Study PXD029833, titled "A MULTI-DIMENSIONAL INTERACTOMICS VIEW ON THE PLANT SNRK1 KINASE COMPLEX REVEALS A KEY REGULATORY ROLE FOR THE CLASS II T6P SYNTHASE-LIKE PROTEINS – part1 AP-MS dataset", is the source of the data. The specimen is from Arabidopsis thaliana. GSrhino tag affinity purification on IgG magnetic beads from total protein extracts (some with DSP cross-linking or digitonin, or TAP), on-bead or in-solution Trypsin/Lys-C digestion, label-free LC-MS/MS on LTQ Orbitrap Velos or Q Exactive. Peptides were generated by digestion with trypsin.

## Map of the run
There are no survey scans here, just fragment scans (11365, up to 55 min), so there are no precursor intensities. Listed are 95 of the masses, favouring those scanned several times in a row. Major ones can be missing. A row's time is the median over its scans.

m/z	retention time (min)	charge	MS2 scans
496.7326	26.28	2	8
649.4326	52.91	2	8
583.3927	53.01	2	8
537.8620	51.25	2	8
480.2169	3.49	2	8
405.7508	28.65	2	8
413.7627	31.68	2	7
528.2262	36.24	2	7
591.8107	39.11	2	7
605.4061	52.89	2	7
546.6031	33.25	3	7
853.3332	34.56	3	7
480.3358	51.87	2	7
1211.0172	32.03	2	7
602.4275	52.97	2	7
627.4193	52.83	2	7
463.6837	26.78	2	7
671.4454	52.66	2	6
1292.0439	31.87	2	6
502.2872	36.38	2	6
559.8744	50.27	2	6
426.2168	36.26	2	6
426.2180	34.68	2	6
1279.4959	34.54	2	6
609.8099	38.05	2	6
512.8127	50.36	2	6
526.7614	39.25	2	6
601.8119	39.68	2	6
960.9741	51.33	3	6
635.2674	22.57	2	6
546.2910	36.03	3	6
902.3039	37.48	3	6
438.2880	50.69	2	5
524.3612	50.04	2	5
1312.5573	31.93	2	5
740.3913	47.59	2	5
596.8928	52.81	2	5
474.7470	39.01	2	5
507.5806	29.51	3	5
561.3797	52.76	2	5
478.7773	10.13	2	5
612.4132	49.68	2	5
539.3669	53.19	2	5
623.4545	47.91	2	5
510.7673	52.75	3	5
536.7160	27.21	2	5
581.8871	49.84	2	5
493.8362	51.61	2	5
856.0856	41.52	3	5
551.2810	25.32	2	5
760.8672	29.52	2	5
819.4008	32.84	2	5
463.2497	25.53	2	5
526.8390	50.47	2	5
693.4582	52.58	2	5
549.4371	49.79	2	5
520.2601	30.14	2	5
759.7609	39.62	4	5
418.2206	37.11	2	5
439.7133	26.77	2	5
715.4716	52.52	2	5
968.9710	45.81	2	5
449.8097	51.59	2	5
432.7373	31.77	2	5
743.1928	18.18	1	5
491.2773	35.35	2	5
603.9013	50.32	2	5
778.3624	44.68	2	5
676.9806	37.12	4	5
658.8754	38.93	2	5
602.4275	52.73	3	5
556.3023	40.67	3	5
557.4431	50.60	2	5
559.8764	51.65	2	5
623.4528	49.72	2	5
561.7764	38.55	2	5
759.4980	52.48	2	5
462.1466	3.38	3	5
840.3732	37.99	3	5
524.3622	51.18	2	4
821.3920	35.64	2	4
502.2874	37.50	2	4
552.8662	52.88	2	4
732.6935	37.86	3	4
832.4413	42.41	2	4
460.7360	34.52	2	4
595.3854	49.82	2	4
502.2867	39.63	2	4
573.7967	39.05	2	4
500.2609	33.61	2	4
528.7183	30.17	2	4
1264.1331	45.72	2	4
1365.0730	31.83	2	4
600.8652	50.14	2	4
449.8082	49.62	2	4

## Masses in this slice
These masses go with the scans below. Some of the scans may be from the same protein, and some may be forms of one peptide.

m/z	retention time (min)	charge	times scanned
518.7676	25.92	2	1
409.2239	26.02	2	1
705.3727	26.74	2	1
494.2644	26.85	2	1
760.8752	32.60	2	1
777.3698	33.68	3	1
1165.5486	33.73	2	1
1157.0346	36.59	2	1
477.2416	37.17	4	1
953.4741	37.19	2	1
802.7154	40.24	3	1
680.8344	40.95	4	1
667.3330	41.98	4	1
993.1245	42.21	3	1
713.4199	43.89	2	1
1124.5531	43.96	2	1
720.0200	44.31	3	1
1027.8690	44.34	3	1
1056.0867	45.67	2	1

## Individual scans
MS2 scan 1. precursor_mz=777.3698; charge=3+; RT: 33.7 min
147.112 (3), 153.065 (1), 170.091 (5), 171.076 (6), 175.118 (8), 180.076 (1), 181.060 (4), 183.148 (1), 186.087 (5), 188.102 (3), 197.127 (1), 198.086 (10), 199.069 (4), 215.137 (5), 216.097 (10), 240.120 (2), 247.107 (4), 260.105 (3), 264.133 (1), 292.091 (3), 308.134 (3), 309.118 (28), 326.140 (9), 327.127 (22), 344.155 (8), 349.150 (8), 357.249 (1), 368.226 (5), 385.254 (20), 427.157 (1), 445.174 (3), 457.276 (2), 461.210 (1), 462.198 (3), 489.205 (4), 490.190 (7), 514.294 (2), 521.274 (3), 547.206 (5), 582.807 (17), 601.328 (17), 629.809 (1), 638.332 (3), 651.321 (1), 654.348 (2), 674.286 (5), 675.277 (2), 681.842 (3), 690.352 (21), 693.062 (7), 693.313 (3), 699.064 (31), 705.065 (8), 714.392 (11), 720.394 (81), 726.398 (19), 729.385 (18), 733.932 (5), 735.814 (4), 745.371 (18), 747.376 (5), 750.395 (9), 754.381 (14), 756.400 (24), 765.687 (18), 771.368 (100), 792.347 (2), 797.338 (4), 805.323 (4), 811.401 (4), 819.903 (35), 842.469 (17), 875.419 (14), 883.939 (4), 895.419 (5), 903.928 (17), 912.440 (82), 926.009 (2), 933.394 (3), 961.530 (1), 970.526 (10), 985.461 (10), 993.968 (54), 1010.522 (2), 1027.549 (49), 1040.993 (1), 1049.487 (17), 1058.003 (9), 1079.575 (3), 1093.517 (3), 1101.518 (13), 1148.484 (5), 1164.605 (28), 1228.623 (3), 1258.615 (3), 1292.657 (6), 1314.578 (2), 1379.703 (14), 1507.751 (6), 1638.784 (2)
Likeliest peptide: QSQYGQMQSQHGQLQSEPIR
Posterior probability: 99%
Protein: GYF domain-containing protein (C24_LOCUS2709, A0A5S9W2N9)
What each peak is:
175.118 → y1
186.087 → GQ internal
188.102 → a2
198.086 → b2-H2O
199.069 → b2-NH3
216.097 → b2
260.105 → QM internal
327.127 → b3-NH3
344.155 → b3
349.150 → QYG internal
368.226 → y3-NH3
385.254 → y3
489.205 → b4-H2O
490.190 → b4-NH3
514.294 → y4
547.206 → b5-NH3
582.807 → y10 2+
601.328 → y5
674.286 → b6-H2O
675.277 → b6-NH3
681.842 → y12-NH3 2+
690.352 → y12 2+
729.385 → y6
735.814 → b13-H2O 2+
745.371 → y13-H2O 2+
754.381 → y13 2+
771.368 → parent-H2O 3+
792.347 → b14-H2O 2+
805.323 → b7-H2O
819.903 → y14 2+
842.469 → y7
875.419 → y15-NH3 2+
903.928 → y16-NH3 2+
912.440 → y16 2+
933.394 → b8-H2O
970.526 → y8
985.461 → y17-NH3 2+
993.968 → y17 2+
1010.522 → y9-NH3
1027.549 → y9
1049.487 → y18-NH3 2+
1058.003 → y18 2+
1101.518 → y19 2+
1148.484 → b10-H2O
1164.605 → y10
1292.657 → y11
1379.703 → y12
1507.751 → y13
1638.784 → y14

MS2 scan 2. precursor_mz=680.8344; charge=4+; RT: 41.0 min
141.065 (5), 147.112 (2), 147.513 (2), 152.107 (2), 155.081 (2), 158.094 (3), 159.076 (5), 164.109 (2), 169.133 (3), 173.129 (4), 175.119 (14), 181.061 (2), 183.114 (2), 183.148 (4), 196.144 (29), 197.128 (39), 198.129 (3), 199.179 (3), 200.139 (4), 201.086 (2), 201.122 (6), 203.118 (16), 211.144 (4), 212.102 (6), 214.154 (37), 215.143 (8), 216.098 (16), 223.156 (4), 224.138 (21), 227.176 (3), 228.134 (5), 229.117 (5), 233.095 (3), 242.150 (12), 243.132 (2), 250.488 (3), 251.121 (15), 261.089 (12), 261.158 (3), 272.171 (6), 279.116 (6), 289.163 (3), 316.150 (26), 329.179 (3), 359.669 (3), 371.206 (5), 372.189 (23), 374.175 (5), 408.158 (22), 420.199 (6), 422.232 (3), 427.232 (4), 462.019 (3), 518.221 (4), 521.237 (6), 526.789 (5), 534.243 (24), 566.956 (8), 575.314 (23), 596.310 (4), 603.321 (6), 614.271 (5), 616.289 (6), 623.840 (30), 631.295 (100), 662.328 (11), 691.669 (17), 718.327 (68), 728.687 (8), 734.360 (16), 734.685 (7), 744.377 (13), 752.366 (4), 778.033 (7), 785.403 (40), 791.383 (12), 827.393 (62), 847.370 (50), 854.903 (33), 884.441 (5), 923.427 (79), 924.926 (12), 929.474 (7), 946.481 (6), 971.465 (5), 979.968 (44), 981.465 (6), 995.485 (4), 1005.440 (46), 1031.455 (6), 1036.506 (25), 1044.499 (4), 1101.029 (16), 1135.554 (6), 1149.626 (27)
Likeliest peptide: QLFMELLHQRPGHQSAESPNMNR
Posterior probability: 99%
Protein: GYF domain-containing protein (C24_LOCUS2709, A0A5S9W2N9)
What each peak is:
141.065 → SA-H2O internal
155.081 → PG internal
158.094 → y1-NH3
159.076 → SA internal
175.119 → y1
199.179 → LL-CO internal
201.086 → AE internal
212.102 → PN internal
214.154 → a2
216.098 → QS internal
224.138 → b2-H2O
227.176 → LL internal
233.095 → ME-CO internal
242.150 → b2
243.132 → EL internal
251.121 → FM-CO internal
261.089 → ME internal
261.158 → LF internal
279.116 → FM internal
289.163 → y2
316.150 → y5 2+
359.669 → y6 2+
371.206 → b3-H2O
372.189 → b3-NH3
374.175 → MEL internal
408.158 → FME internal
420.199 → y3
521.237 → LFME internal
534.243 → y4
614.271 → y5-NH3
631.295 → y5
718.327 → y6
734.360 → y19 3+
744.377 → b6-H2O
778.033 → y20 3+
785.403 → b13-H2O 2+
847.370 → y7
854.903 → y15 2+
923.427 → y16 2+
971.465 → y17-NH3 2+
979.968 → y17 2+
995.485 → b8-NH3
1005.440 → y9
1036.506 → y18 2+
1101.029 → y19 2+

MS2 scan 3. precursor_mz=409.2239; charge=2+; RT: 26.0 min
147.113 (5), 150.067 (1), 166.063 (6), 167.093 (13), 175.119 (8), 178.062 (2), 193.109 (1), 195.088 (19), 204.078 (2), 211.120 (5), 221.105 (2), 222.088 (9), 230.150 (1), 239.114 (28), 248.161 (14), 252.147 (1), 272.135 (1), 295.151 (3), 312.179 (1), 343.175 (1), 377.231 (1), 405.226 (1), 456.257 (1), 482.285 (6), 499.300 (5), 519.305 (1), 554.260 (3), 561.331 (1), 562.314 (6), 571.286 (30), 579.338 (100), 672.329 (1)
Likeliest peptide: THPGIHR
Posterior probability: 80%
Protein: GYF domain-containing protein (C24_LOCUS2709, A0A5S9W2N9), if the peptide is right
What each peak is:
175.119 → y1
211.120 → a2
221.105 → b2-H2O
239.114 → b2
295.151 → y2-NH3
312.179 → y2
405.226 → HPGI internal
482.285 → y4
562.314 → y5-NH3
579.338 → y5

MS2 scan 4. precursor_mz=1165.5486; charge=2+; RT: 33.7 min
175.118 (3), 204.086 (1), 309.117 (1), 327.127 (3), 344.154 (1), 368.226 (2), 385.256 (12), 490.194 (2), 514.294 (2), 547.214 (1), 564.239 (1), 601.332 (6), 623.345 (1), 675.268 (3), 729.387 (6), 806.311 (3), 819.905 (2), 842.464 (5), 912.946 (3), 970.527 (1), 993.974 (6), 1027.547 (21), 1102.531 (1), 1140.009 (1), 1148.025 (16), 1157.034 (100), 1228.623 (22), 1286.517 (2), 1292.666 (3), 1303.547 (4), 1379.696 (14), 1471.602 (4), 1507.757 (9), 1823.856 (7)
Same neutral mass as scan 1, in a different charge state and at about the same time. Recurring here: that scan's y7, y8, y9, y11, y12, y13, y14 2+ and y17 2+.
Likeliest peptide: QSQYGQMQSQHGQLQSEPIR
Posterior probability: 99%
Protein: GYF domain-containing protein (C24_LOCUS2709, A0A5S9W2N9)
What each peak is:
175.118 → y1
327.127 → b3-NH3
344.154 → b3
368.226 → y3-NH3
385.256 → y3
490.194 → b4-NH3
514.294 → y4
547.214 → b5-NH3
564.239 → b5
601.332 → y5
675.268 → b6-NH3
729.387 → y6
806.311 → b7-NH3
819.905 → y14 2+
842.464 → y7
970.527 → y8
993.974 → y17 2+
1027.547 → y9
1157.034 → parent-NH3 2+
1286.517 → b11-NH3
1292.666 → y11
1303.547 → b11
1379.696 → y12
1471.602 → b13-NH3
1507.757 → y13
1823.856 → y16

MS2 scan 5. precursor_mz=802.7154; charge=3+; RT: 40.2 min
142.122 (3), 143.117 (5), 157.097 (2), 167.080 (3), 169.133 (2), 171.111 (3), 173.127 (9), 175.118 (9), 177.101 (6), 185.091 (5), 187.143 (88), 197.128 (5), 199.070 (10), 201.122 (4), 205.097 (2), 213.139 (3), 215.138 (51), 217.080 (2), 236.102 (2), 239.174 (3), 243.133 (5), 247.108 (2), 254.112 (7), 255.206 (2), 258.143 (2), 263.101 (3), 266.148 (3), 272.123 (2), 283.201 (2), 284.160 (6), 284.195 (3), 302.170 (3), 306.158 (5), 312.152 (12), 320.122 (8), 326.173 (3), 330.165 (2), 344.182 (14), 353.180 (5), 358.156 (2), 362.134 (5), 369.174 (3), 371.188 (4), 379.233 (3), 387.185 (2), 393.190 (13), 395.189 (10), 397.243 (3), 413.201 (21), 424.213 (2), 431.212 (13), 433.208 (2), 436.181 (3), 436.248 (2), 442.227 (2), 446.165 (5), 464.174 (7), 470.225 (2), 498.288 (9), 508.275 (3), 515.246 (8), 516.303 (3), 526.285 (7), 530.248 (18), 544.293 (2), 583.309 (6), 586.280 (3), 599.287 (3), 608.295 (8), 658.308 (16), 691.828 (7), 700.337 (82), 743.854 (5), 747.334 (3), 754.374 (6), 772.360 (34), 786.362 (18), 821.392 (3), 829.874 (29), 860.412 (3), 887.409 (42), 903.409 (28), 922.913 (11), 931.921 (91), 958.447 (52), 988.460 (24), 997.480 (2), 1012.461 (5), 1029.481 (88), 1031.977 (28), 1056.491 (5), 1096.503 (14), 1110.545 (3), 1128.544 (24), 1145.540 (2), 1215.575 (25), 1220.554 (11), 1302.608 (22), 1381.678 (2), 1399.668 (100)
Likeliest peptide: TLESLGFDGSPSSVAATQQHSMR
Posterior probability: 99%
Protein: AT-hook motif nuclear-localized protein 13 (AHL13, Q940I0)
What each peak is:
143.117 → LG-CO internal
157.097 → SP-CO internal
167.080 → SP-H2O internal
171.111 → LG internal
173.127 → SL-CO internal
175.118 → y1
177.101 → GF-CO internal
185.091 → SP internal
187.143 → a2
197.128 → b2-H2O
199.070 → ES-H2O internal
201.122 → SL internal
205.097 → GF internal
215.138 → b2
217.080 → ES internal
243.133 → LE internal
254.112 → SPS-H2O internal
258.143 → SLG internal
263.101 → FD internal
272.123 → SPS internal
306.158 → y2
312.152 → LES-H2O internal
320.122 → GFD internal
326.173 → b3-H2O
330.165 → LES internal
344.182 → b3
371.188 → PSSV internal
387.185 → ESLG internal
393.190 → y3
413.201 → b4-H2O
431.212 → b4
433.208 → LGFD internal
442.227 → PSSVA internal
515.246 → y9 2+
516.303 → a5
526.285 → b5-H2O
530.248 → y4
544.293 → b5
583.309 → b6-H2O
599.287 → y11-H2O 2+
608.295 → y11 2+
658.308 → y5
691.828 → y13-NH3 2+
700.337 → y13 2+
743.854 → y14 2+
772.360 → y15 2+
786.362 → y6
829.874 → y16 2+
887.409 → y7
903.409 → y17 2+
922.913 → y18-H2O 2+
931.921 → y18 2+
958.447 → y8
988.460 → y19 2+
1012.461 → y9-NH3
1029.481 → y9
1031.977 → y20 2+
1096.503 → y21 2+
1110.545 → y10-H2O
1128.544 → y10
1215.575 → y11
1302.608 → y12
1399.668 → y13

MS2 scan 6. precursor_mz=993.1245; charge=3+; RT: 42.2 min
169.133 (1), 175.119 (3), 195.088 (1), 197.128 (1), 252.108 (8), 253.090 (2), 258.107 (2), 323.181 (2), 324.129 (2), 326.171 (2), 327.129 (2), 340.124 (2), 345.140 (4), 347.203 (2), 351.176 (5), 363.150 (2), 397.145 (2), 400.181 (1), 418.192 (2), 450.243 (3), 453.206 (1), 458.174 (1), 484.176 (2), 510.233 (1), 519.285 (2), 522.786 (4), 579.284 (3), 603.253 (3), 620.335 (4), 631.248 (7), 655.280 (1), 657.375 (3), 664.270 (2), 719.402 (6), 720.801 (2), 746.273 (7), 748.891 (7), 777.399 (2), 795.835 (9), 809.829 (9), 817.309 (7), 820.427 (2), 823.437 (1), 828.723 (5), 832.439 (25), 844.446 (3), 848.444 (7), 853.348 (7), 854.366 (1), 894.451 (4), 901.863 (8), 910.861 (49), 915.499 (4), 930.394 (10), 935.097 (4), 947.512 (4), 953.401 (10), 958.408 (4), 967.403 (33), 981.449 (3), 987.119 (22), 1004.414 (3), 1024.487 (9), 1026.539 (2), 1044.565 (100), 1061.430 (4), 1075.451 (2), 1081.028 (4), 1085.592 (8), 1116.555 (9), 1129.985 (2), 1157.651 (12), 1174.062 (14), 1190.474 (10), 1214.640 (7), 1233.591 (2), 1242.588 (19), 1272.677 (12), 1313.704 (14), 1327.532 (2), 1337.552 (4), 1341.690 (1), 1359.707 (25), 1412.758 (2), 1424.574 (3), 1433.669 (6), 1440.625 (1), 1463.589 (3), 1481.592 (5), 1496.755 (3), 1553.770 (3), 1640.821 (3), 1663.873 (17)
Likeliest peptide: SSTSMHDALMEFSGHSDIPVEVTTAATR
Posterior probability: 99%
Protein: GYF domain-containing protein (C24_LOCUS2709, A0A5S9W2N9)
What each peak is:
169.133 → PV-CO internal
175.119 → y1
195.088 → GH internal
197.128 → PV internal
253.090 → HD internal
258.107 → b3-H2O
324.129 → HDA internal
326.171 → DIP internal
340.124 → HSD internal
345.140 → b4-H2O
347.203 → y3
363.150 → b4
397.145 → GHSD internal
453.206 → HSDI internal
519.285 → y5
522.786 → y10 2+
603.253 → a6
620.335 → y6
631.248 → b6
719.402 → y7
746.273 → b7
748.891 → y14 2+
777.399 → y15 2+
809.829 → b15 2+
817.309 → b8
848.444 → y8
853.348 → b16 2+
894.451 → y17 2+
901.863 → b17-H2O 2+
910.861 → b17 2+
930.394 → b9
935.097 → y26 3+
947.512 → y9
958.408 → b18-H2O 2+
967.403 → b18 2+
987.119 → parent-H2O 3+
1024.487 → y19 2+
1044.565 → y10
1061.430 → b10
1081.028 → y20 2+
1116.555 → y21 2+
1129.985 → b21 2+
1157.651 → y11
1174.062 → y22 2+
1190.474 → b11
1233.591 → y23-H2O 2+
1242.588 → y23 2+
1272.677 → y12
1337.552 → b12
1341.690 → y13-H2O
1359.707 → y13
1424.574 → b13
1463.589 → b14-H2O
1481.592 → b14
1496.755 → y14
1553.770 → y15
1640.821 → y16

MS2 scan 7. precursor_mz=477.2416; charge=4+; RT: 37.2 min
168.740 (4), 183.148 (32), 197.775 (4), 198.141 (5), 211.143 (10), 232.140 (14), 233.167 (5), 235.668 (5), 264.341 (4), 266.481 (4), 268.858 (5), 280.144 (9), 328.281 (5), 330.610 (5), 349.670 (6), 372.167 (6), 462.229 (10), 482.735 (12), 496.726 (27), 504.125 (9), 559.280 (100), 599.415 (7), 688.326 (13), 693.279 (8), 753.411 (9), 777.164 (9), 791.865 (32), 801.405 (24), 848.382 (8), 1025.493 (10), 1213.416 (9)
Likeliest peptide: IPLGESHFSHLEPTEGR
Posterior probability: 99%
Protein: GYF domain-containing protein (C24_LOCUS2709, A0A5S9W2N9)
What each peak is:
183.148 → a2
211.143 → b2
232.140 → y2
280.144 → y5 2+
372.167 → SHF internal
462.229 → y4
559.280 → y5
688.326 → y6
791.865 → y14 2+
801.405 → y7
1025.493 → y9

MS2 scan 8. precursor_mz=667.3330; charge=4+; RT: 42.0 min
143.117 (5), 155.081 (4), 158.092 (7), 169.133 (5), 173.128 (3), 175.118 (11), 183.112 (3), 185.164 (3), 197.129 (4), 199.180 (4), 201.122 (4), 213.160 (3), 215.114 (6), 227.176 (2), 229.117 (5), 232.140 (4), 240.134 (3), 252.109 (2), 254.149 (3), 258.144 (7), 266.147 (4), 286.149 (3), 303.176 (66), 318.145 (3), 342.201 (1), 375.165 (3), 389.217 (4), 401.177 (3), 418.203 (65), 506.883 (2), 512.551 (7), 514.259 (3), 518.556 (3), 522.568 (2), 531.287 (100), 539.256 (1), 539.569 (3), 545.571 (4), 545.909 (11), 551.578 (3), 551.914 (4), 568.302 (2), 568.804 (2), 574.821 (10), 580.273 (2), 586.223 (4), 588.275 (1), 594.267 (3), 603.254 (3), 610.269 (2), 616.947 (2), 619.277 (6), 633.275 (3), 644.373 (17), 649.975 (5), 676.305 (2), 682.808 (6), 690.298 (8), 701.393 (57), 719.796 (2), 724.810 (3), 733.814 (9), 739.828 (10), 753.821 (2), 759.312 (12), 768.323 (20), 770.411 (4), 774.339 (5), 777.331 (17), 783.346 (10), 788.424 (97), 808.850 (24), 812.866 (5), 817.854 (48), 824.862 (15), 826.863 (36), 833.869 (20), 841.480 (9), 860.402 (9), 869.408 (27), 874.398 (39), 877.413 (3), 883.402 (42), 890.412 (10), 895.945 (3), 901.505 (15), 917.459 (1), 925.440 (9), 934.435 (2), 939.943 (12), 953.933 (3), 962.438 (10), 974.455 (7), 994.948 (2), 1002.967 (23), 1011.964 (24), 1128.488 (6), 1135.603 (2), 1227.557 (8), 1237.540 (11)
Likeliest peptide: VPGYGNNMGSLHHNSSLLSGIIDAGR
Posterior probability: 99%
Protein: GYF domain-containing protein (C24_LOCUS2709, A0A5S9W2N9)
What each peak is:
155.081 → PG internal
158.092 → y1-NH3
169.133 → a2
173.128 → SL-CO internal
175.118 → y1
183.112 → SL-H2O internal
197.129 → b2
199.180 → LL-CO internal
201.122 → SL internal
215.114 → y2-NH3
227.176 → LL internal
229.117 → ID internal
232.140 → y2
240.134 → GSL-H2O internal
252.109 → HN internal
254.149 → b3
258.144 → GSL internal
266.147 → y5 2+
286.149 → y3-NH3
303.176 → y3
318.145 → PGY internal
342.201 → IID internal
375.165 → PGYG internal
401.177 → y4-NH3
418.203 → y4
514.259 → y5-NH3
522.568 → b15 3+
531.287 → y5
551.578 → b16 3+
551.914 → b16 3+ iso1
588.275 → b6
603.254 → PGYGNN internal
644.373 → y6
682.808 → b13 2+
701.393 → y7
739.828 → b14 2+
770.411 → y8-H2O
774.339 → b15-H2O 2+
783.346 → b15 2+
788.424 → y8
817.854 → b16-H2O 2+
826.863 → b16 2+
874.398 → b17-H2O 2+
883.402 → b17 2+
901.505 → y9
939.943 → b18 2+
974.455 → b19-H2O 2+
1002.967 → b20-H2O 2+
1011.964 → b20 2+
1227.557 → b12

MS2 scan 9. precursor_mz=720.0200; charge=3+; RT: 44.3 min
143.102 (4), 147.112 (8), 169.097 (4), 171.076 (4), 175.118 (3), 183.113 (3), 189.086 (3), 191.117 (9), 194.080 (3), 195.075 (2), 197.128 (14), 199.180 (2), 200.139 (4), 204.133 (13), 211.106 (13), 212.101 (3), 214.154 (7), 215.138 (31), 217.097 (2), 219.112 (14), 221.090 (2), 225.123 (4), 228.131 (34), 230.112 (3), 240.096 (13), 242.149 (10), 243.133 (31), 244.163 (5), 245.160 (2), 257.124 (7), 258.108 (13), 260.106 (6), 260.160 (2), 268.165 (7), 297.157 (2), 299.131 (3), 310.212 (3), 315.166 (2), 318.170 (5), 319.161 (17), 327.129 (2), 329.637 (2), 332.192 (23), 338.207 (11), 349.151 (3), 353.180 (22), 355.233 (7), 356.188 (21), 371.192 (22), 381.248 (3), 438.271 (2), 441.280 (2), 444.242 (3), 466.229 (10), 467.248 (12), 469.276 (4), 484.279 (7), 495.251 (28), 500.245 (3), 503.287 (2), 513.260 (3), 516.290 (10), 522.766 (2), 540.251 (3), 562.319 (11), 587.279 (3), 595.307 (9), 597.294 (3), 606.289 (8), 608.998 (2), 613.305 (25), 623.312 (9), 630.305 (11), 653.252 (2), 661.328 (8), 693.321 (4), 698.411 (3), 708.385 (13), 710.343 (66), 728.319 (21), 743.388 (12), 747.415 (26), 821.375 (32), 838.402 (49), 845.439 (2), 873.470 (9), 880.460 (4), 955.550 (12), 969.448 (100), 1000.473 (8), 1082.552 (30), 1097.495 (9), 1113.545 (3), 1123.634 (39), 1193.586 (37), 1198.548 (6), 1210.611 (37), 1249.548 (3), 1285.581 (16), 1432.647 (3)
Likeliest peptide: ELLEQLFSTQMQSQYGQK
Posterior probability: 98%
Protein: GYF domain-containing protein (C24_LOCUS2709, A0A5S9W2N9)
What each peak is:
147.112 → y1
171.076 → ST-H2O internal
189.086 → ST internal
212.101 → TQ-H2O internal
214.154 → QL-CO internal
215.138 → a2
221.090 → YG internal
225.123 → b2-H2O
230.112 → TQ internal
240.096 → EQ-H2O internal
242.149 → QL internal
243.133 → b2
258.108 → EQ internal
260.106 → QM internal
315.166 → y3-NH3
332.192 → y3
338.207 → b3-H2O
349.151 → QYG internal
353.180 → LEQ-H2O internal
371.192 → LEQ internal
467.248 → b4-H2O
484.279 → LLEQ internal
495.251 → y4
540.251 → y9-H2O 2+
595.307 → b5-H2O
606.289 → y5-NH3
623.312 → y5
693.321 → y6-NH3
708.385 → b6-H2O
710.343 → y6
821.375 → y7-NH3
838.402 → y7
873.470 → b7
969.448 → y8
1097.495 → y9
1198.548 → y10
1285.581 → y11
1432.647 → y12

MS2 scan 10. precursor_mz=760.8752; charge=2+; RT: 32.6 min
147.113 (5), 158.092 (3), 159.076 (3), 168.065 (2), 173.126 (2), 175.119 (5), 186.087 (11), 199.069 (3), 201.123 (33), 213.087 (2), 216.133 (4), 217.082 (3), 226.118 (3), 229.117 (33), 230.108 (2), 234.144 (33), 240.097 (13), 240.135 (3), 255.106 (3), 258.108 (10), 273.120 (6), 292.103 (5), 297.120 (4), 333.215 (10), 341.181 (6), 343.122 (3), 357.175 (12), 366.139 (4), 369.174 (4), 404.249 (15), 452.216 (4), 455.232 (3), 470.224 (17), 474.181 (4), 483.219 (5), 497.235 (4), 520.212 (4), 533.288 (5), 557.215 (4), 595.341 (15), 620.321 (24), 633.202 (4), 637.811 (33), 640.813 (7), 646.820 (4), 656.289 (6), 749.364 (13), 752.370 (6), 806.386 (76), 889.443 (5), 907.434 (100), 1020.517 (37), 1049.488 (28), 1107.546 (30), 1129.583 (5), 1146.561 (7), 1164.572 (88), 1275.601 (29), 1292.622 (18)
Likeliest peptide: VEQGSLTGESEAVSK
Posterior probability: 99%
Protein: Calcium-transporting ATPase 1, endoplasmic reticulum-type (ECA1, P92939) (or a close relative)
What each peak is:
147.113 → y1
158.092 → QG-CO internal
159.076 → TG internal
186.087 → QG internal
199.069 → ES-H2O internal
201.123 → a2
216.133 → y2-H2O
217.082 → ES internal
229.117 → b2
234.144 → y2
240.097 → EQ-H2O internal
255.106 → QGS-H2O internal
258.108 → EQ internal
273.120 → QGS internal
333.215 → y3
357.175 → b3
404.249 → y4
483.219 → b5-H2O
533.288 → y5
620.321 → y6
637.811 → y13-H2O 2+
646.820 → y13 2+
749.364 → y7
806.386 → y8
907.434 → y9
1020.517 → y10
1107.546 → y11
1146.561 → y12-H2O
1164.572 → y12
1275.601 → y13-NH3
1292.622 → y13

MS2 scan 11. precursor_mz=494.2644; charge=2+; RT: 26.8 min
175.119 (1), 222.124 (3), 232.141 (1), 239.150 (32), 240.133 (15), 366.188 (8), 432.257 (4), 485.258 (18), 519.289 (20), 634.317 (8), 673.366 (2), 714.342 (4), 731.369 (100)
Likeliest peptide: QKPDSSLGR
Posterior probability: 99%
Protein: GYF domain-containing protein (C24_LOCUS2709, A0A5S9W2N9)
What each peak is:
175.119 → y1
232.141 → y2
239.150 → b2-H2O
240.133 → b2-NH3
366.188 → y7 2+
432.257 → y4
485.258 → parent-H2O 2+
519.289 → y5
634.317 → y6
714.342 → y7-NH3
731.369 → y7

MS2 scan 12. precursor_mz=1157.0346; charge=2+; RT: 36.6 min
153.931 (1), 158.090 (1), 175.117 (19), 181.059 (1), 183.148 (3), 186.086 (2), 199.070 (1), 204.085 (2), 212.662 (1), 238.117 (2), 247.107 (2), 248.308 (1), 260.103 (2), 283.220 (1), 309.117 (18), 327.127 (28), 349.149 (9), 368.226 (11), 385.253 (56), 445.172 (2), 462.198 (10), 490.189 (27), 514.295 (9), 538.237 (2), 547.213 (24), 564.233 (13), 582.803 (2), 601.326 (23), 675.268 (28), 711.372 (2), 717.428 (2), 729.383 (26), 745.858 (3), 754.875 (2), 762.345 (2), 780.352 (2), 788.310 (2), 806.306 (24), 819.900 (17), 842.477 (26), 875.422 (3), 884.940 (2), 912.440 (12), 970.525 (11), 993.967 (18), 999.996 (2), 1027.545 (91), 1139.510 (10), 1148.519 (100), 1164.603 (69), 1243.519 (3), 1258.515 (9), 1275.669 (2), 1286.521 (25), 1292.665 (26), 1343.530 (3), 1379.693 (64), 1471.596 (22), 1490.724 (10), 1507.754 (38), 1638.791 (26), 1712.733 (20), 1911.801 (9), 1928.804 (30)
Compared with scan 4, the neutral mass is about 17.03 Da lighter. Shared peaks include scan 4's y6, y8, y9, y11, y12, y13, y14 2+ and y17 2+. Shifted by that mass: that scan's b3 to 327.127, b5 to 547.213, b11 to 1286.521.
Likeliest peptide: [-17.0265]-QSQYGQMQSQHGQLQSEPIR
Posterior probability: 99%
Protein: GYF domain-containing protein (C24_LOCUS2709, A0A5S9W2N9)
What each peak is:
158.090 → y1-NH3
175.117 → y1
181.059 → b2-H2O
186.086 → GQ internal
199.070 → b2
260.103 → QM internal
309.117 → b3-H2O
327.127 → b3
349.149 → QYG internal
368.226 → y3-NH3
385.253 → y3
462.198 → a4
490.189 → b4
514.295 → y4
547.213 → b5
582.803 → y10 2+
601.326 → y5
675.268 → b6
711.372 → y6-H2O
729.383 → y6
806.306 → b7
819.900 → y14 2+
875.422 → y15-NH3 2+
912.440 → y16 2+
970.525 → y8
993.967 → y17 2+
1027.545 → y9
1148.519 → parent-NH3 2+
1164.603 → y10
1258.515 → a11
1286.521 → b11
1292.665 → y11
1343.530 → b12
1379.693 → y12
1471.596 → b13
1490.724 → y13-NH3
1507.754 → y13
1638.791 → y14
1712.733 → b15
1928.804 → b17

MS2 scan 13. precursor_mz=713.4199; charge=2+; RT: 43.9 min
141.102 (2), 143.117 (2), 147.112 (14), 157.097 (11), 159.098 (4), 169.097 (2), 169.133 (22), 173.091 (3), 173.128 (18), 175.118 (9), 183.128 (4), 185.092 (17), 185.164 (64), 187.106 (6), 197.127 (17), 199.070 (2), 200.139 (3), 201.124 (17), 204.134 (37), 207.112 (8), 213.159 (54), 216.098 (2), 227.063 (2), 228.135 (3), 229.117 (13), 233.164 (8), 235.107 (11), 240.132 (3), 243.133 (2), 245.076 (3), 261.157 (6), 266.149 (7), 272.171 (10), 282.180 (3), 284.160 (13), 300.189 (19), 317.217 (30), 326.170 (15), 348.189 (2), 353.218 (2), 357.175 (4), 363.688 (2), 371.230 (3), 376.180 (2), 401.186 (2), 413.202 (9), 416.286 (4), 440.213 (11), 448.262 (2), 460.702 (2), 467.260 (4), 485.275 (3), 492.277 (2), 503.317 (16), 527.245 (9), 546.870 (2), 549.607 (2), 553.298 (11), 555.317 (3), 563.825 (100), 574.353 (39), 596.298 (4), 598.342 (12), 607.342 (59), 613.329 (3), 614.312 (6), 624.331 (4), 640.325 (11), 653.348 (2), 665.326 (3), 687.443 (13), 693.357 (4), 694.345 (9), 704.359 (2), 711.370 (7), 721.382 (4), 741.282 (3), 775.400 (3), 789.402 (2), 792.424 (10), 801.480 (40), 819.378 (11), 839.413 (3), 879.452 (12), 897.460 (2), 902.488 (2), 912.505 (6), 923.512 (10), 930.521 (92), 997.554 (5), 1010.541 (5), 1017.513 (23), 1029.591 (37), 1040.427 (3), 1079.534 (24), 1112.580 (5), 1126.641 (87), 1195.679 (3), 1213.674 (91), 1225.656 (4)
Likeliest peptide: LVSPVENIASVIGK
Posterior probability: 99%
Protein: RNA-binding KH domain-containing protein (At5g15270, Q0WNX3)
What each peak is:
147.112 → y1
157.097 → SP-CO internal
169.133 → PV-CO internal
185.092 → SP internal
185.164 → a2
187.106 → y2-NH3
197.127 → PV internal
200.139 → NI-CO internal
201.124 → VE-CO internal
204.134 → y2
213.159 → b2
228.135 → NI internal
229.117 → VE internal
266.149 → VSP-H2O internal
282.180 → b3-H2O
284.160 → VSP internal
300.189 → b3
317.217 → y3
326.170 → PVE internal
357.175 → ENI internal
371.230 → IASV internal
413.202 → SPVE internal
416.286 → y4
440.213 → PVEN internal
503.317 → y5
553.298 → PVENI internal
555.317 → y11-NH3 2+
563.825 → y11 2+
574.353 → y6
607.342 → y12 2+
624.331 → PVENIA internal
687.443 → y7
721.382 → b7-H2O
801.480 → y8
912.505 → y9-H2O
923.512 → b9
930.521 → y9
1010.541 → b10
1029.591 → y10
1126.641 → y11
1213.674 → y12

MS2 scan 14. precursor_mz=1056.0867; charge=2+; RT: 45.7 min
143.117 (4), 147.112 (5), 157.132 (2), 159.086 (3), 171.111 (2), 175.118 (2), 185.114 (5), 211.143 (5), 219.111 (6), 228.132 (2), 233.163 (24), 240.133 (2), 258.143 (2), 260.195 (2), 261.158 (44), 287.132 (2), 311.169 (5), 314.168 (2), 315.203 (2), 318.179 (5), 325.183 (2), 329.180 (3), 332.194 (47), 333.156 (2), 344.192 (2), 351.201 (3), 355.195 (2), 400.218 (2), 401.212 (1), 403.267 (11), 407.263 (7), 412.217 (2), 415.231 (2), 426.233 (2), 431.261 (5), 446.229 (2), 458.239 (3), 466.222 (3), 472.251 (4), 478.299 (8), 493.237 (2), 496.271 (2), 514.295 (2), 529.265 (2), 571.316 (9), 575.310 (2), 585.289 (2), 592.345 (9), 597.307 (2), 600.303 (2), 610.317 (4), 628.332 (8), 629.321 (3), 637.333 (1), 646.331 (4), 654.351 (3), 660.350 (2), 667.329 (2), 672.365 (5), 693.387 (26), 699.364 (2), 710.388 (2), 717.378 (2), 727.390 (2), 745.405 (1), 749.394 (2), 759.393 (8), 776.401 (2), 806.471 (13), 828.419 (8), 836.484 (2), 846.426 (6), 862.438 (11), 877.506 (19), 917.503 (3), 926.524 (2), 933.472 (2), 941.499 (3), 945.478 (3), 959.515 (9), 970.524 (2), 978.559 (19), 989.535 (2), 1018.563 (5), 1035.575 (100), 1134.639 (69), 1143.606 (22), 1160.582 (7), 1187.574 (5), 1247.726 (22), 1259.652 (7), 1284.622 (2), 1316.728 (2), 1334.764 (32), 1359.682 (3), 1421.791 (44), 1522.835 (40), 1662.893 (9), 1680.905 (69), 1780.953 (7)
Likeliest peptide: LFAVGTTSSLVGTAITNAFIK
Posterior probability: 99%
Protein: Protein RETICULATA-RELATED 4, chloroplastic (RER4, Q94CJ5)
What each peak is:
143.117 → AV-CO internal
147.112 → y1
171.111 → AV internal
219.111 → FA internal
228.132 → AVG internal
233.163 → a2
240.133 → VGT-H2O internal
258.143 → VGT internal
260.195 → y2
261.158 → b2
287.132 → TNA internal
311.169 → ITN-H2O internal
318.179 → FAV internal
329.180 → ITN internal
332.194 → b3
333.156 → NAF internal
400.218 → AITN internal
403.267 → a4
407.263 → y3
431.261 → b4
478.299 → y4
571.316 → b6-H2O
575.310 → y5-NH3
592.345 → y5
672.365 → b7-H2O
693.387 → y6
759.393 → b8-H2O
806.471 → y7
846.426 → b9-H2O
877.506 → y8
917.503 → y19-NH3 2+
959.515 → b10-H2O
978.559 → y9
1035.575 → y10
1134.639 → y11
1247.726 → y12
1334.764 → y13
1421.791 → y14
1522.835 → y15
1662.893 → y17-H2O
1680.905 → y17

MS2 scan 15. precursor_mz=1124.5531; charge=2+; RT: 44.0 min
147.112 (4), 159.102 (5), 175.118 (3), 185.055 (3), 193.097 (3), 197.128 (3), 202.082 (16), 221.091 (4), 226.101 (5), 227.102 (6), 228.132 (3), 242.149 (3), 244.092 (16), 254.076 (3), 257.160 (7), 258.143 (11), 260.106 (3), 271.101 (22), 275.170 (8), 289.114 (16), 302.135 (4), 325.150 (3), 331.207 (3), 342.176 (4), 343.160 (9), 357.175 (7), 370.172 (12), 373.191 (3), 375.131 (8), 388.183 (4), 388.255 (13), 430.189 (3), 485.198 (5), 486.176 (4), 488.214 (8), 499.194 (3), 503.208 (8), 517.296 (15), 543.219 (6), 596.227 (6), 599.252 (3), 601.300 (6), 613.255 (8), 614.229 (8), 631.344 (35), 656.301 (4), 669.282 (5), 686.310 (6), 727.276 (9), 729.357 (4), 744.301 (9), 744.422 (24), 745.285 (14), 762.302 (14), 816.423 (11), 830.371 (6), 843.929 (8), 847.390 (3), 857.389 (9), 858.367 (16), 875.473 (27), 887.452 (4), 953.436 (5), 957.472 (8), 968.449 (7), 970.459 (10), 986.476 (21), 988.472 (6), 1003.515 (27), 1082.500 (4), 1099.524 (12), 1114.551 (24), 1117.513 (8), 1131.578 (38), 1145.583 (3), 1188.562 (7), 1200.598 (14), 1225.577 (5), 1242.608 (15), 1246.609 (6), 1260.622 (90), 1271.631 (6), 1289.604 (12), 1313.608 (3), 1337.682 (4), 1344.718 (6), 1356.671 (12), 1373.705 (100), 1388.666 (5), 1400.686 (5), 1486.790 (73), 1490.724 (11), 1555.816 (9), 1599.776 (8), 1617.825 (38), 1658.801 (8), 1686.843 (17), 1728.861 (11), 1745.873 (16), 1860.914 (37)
Likeliest peptide: SNSVDQMLLEQQMLNELQK
Posterior probability: 99%
Protein: GYF domain-containing protein (C24_LOCUS2709, A0A5S9W2N9)
What each peak is:
147.112 → y1
185.055 → b2-NH3
202.082 → b2
228.132 → LN internal
242.149 → LQ internal
244.092 → DQ internal
257.160 → y2-H2O
258.143 → y2-NH3
260.106 → QM internal
271.101 → b3-H2O
275.170 → y2
289.114 → b3
302.135 → SVD internal
343.160 → VDQ internal
357.175 → LNE internal
370.172 → b4-H2O
373.191 → QML internal
375.131 → DQM internal
388.183 → b4
388.255 → y3
430.189 → SVDQ internal
485.198 → b5-H2O
486.176 → b5-NH3
488.214 → DQML internal
503.208 → b5
517.296 → y4
613.255 → b6-H2O
631.344 → y5
744.301 → b7-H2O
744.422 → y6
745.285 → b7-NH3
762.302 → b7
858.367 → b8-NH3
970.459 → b9-H2O
988.472 → b9
1003.515 → y8
1114.551 → y9-NH3
1117.513 → b10
1131.578 → y9
1242.608 → y10-H2O
1260.622 → y10
1356.671 → y11-NH3
1373.705 → y11
1486.790 → y12
1617.825 → y13
1728.861 → y14-NH3
1745.873 → y14
1860.914 → y15

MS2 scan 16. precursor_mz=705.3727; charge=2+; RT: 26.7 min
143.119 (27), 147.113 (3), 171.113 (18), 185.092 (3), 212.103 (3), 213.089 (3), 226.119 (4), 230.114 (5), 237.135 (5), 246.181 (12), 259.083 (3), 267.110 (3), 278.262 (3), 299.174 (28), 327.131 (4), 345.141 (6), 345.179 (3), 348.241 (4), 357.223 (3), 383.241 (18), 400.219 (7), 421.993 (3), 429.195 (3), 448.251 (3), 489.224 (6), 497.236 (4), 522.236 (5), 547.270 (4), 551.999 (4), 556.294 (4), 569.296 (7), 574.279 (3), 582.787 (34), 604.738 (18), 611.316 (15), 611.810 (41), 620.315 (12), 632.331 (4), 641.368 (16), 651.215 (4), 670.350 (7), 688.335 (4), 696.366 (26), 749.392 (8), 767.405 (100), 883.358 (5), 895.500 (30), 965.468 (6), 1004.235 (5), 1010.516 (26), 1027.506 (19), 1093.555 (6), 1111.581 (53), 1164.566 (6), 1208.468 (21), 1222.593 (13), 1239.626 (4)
Likeliest peptide: AVQTDKPTGEHVK
Posterior probability: 99%
Protein: DEAD-box ATP-dependent RNA helicase 26 (RH26, Q9FNM7)
What each peak is:
143.119 → a2
147.113 → y1
171.113 → b2
212.103 → QT-H2O internal
230.114 → QT internal
237.135 → HV internal
246.181 → y2
267.110 → EH internal
299.174 → b3
327.131 → QTD-H2O internal
345.141 → QTD internal
345.179 → TDK internal
383.241 → y3
400.219 → b4
448.251 → y8 2+
497.236 → b5-H2O
556.294 → y10 2+
569.296 → y5
574.279 → b11-NH3 2+
582.787 → b11 2+
611.316 → y11-H2O 2+
611.810 → y11-NH3 2+
620.315 → y11 2+
632.331 → b12 2+
670.350 → y6
696.366 → parent-H2O 2+
749.392 → y7-H2O
767.405 → y7
895.500 → y8
1010.516 → y9
1027.506 → b10
1093.555 → y10-H2O
1111.581 → y10
1164.566 → b11
1222.593 → y11-NH3
1239.626 → y11

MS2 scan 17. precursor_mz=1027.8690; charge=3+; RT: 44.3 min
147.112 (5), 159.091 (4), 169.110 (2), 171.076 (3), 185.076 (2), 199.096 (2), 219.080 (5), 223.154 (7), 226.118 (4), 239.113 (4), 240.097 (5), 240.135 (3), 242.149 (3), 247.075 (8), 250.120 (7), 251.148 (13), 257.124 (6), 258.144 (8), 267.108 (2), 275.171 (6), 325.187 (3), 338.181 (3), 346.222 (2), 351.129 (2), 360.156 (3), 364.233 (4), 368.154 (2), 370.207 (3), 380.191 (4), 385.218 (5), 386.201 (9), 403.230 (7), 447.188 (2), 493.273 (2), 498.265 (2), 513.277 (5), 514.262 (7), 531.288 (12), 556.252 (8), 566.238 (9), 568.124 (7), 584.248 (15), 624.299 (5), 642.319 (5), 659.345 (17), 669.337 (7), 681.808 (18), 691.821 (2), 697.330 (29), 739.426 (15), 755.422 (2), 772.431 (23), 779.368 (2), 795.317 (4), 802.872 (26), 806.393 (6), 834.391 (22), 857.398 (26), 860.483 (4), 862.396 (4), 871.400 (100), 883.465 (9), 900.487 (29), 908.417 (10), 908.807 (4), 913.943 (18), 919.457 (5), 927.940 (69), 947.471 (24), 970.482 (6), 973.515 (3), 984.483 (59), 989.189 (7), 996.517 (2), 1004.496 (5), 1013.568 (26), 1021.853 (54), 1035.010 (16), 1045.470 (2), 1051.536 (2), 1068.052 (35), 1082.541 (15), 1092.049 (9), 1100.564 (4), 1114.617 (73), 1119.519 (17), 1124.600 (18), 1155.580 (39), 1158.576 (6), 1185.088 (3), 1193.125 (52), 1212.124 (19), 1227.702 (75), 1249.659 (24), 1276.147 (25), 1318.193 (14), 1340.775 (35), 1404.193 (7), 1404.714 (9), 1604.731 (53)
Likeliest peptide: DMLSHLHIGDQDLEHLITLQLQQQQK
Posterior probability: 99%
Protein: GYF domain-containing protein (C24_LOCUS2709, A0A5S9W2N9)
What each peak is:
147.112 → y1
219.080 → a2
223.154 → HL-CO internal
239.113 → EH-CO internal
242.149 → LQ internal
247.075 → b2
251.148 → HL internal
257.124 → QQ internal
258.144 → y2-NH3
267.108 → EH internal
275.171 → y2
338.181 → LSH internal
360.156 → b3
364.233 → LHI internal
370.207 → QLQ internal
380.191 → LEH internal
385.218 → y3-H2O
386.201 → y3-NH3
403.230 → y3
447.188 → b4
493.273 → LEHL internal
498.265 → QLQQ internal
513.277 → y4-H2O
514.262 → y4-NH3
531.288 → y4
556.252 → a5
566.238 → b5-H2O
584.248 → b5
624.299 → b11 2+
642.319 → y5-NH3
659.345 → y5
669.337 → a6
681.808 → b12 2+
697.330 → b6
739.426 → y12 2+
772.431 → y6
802.872 → b14 2+
806.393 → a7
834.391 → b7
860.483 → y14 2+
862.396 → b15-H2O 2+
871.400 → b15 2+
883.465 → y7-NH3
900.487 → y7
927.940 → b16 2+
947.471 → b8
973.515 → y16-NH3 2+
984.483 → b17 2+
1004.496 → b9
1013.568 → y8
1021.853 → parent-H2O 3+
1035.010 → b18 2+
1068.052 → y18 2+
1082.541 → b19-H2O 2+
1114.617 → y9
1119.519 → b10
1124.600 → y19 2+
1155.580 → b20 2+
1193.125 → y20 2+
1212.124 → b21 2+
1227.702 → y10
1249.659 → y21 2+
1276.147 → b22 2+
1318.193 → y22 2+
1340.775 → y11
1404.193 → b24 2+
1604.731 → b14

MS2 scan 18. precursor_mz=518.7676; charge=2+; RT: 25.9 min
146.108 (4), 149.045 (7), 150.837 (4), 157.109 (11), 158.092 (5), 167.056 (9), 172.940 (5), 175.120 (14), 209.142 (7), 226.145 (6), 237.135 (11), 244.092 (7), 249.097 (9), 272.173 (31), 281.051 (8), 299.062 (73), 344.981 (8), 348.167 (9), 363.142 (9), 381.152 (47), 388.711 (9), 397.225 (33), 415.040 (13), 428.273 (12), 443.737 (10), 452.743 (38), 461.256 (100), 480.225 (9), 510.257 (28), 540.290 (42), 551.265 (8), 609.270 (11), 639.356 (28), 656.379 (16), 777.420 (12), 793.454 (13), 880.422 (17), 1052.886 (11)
Likeliest peptide: DQHVERPR
Posterior probability: 99%
Protein: DEAD-box ATP-dependent RNA helicase 11 (RH11, Q8LA13)
What each peak is:
157.109 → y1-H2O
158.092 → y1-NH3
175.120 → y1
209.142 → HV-CO internal
237.135 → HV internal
244.092 → b2
272.173 → y2
363.142 → b3-H2O
381.152 → b3
388.711 → y6-NH3 2+
397.225 → y6 2+
428.273 → y3
452.743 → y7-NH3 2+
461.256 → y7 2+
480.225 → b4
510.257 → parent-NH3 2+
540.290 → y4-NH3
609.270 → b5
639.356 → y5-NH3
656.379 → y5
793.454 → y6

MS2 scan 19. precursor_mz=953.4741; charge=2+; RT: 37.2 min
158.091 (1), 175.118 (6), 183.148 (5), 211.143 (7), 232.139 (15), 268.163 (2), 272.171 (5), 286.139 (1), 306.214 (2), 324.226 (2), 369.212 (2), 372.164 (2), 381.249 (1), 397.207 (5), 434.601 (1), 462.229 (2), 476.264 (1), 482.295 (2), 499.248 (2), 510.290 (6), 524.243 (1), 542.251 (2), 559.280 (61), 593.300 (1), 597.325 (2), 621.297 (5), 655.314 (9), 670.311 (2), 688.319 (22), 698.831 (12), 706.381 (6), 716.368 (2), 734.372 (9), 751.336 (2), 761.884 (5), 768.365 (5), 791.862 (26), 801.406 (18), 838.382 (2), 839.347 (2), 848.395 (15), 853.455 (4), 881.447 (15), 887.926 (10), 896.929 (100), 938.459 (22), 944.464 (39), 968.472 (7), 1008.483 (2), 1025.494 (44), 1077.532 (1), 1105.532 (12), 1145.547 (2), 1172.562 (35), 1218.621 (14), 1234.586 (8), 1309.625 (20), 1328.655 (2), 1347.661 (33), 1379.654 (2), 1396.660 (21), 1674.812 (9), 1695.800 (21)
Same neutral mass as scan 7, at another charge and at about the same time. Shared peaks include scan 7's b2, y2, y4, y5, y6, y7, y9 and y14 2+.
Likeliest peptide: IPLGESHFSHLEPTEGR
Posterior probability: 99%
Protein: GYF domain-containing protein (C24_LOCUS2709, A0A5S9W2N9)
What each peak is:
158.091 → y1-NH3
175.118 → y1
183.148 → a2
211.143 → b2
232.139 → y2
268.163 → PLG internal
306.214 → b3-H2O
324.226 → b3
372.164 → SHF internal
381.249 → b4
397.207 → PLGE internal
462.229 → y4
482.295 → a5
510.290 → b5
542.251 → y5-NH3
559.280 → y5
597.325 → b6
621.297 → PLGESH internal
655.314 → y11 2+
670.311 → y6-H2O
688.319 → y6
698.831 → y12 2+
706.381 → a7
716.368 → b7-H2O
734.372 → b7
791.862 → y14 2+
801.406 → y7
848.395 → y15 2+
853.455 → a8
881.447 → b8
887.926 → y16-H2O 2+
896.929 → y16 2+
938.459 → y8
944.464 → parent-H2O 2+
968.472 → b9
1025.494 → y9
1105.532 → b10
1172.562 → y10
1218.621 → b11
1309.625 → y11
1347.661 → b12
1396.660 → y12
1674.812 → b15
1695.800 → y15

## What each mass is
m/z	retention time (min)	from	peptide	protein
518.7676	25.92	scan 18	DQHVERPR	RH11
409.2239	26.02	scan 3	THPGIHR (uncertain)	GYF domain-containing protein (A0A5S9W2N9), if the peptide is right
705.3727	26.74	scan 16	AVQTDKPTGEHVK	RH26
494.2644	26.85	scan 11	QKPDSSLGR	GYF domain-containing protein (A0A5S9W2N9)
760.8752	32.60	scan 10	VEQGSLTGESEAVSK	ECA1 (or a close relative)
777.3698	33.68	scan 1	QSQYGQMQSQHGQLQSEPIR	GYF domain-containing protein (A0A5S9W2N9)
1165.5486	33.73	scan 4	QSQYGQMQSQHGQLQSEPIR	GYF domain-containing protein (A0A5S9W2N9)
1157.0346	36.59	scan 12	[-17.0265]-QSQYGQMQSQHGQLQSEPIR	GYF domain-containing protein (A0A5S9W2N9)
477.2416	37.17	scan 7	IPLGESHFSHLEPTEGR	GYF domain-containing protein (A0A5S9W2N9)
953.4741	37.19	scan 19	IPLGESHFSHLEPTEGR	GYF domain-containing protein (A0A5S9W2N9)
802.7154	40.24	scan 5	TLESLGFDGSPSSVAATQQHSMR	AHL13
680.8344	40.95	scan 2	QLFMELLHQRPGHQSAESPNMNR	GYF domain-containing protein (A0A5S9W2N9)
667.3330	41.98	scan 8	VPGYGNNMGSLHHNSSLLSGIIDAGR	GYF domain-containing protein (A0A5S9W2N9)
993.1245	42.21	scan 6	SSTSMHDALMEFSGHSDIPVEVTTAATR	GYF domain-containing protein (A0A5S9W2N9)
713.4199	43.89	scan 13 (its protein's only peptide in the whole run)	LVSPVENIASVIGK	RNA-binding KH domain-containing protein (Q0WNX3) (rests on one peptide)
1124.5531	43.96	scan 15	SNSVDQMLLEQQMLNELQK	GYF domain-containing protein (A0A5S9W2N9)
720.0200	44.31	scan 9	ELLEQLFSTQMQSQYGQK	GYF domain-containing protein (A0A5S9W2N9)
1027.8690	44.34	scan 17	DMLSHLHIGDQDLEHLITLQLQQQQK	GYF domain-containing protein (A0A5S9W2N9)
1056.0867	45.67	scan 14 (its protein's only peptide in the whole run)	LFAVGTTSSLVGTAITNAFIK	RER4 (rests on one peptide)

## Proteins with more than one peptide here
- Scans 1, 2, 4, 6, 7, 8, 9, 11, 12, 15, 17 and 19: 9 peptides of GYF domain-containing protein (C24_LOCUS2709, A0A5S9W2N9). These scans cover residues 285-293, 642-669, 768-793, 863-881, 913-950, 1101-1117, 1172-1194 and 1242-1267 of its 1492 residues. Scan 3 may belong here too.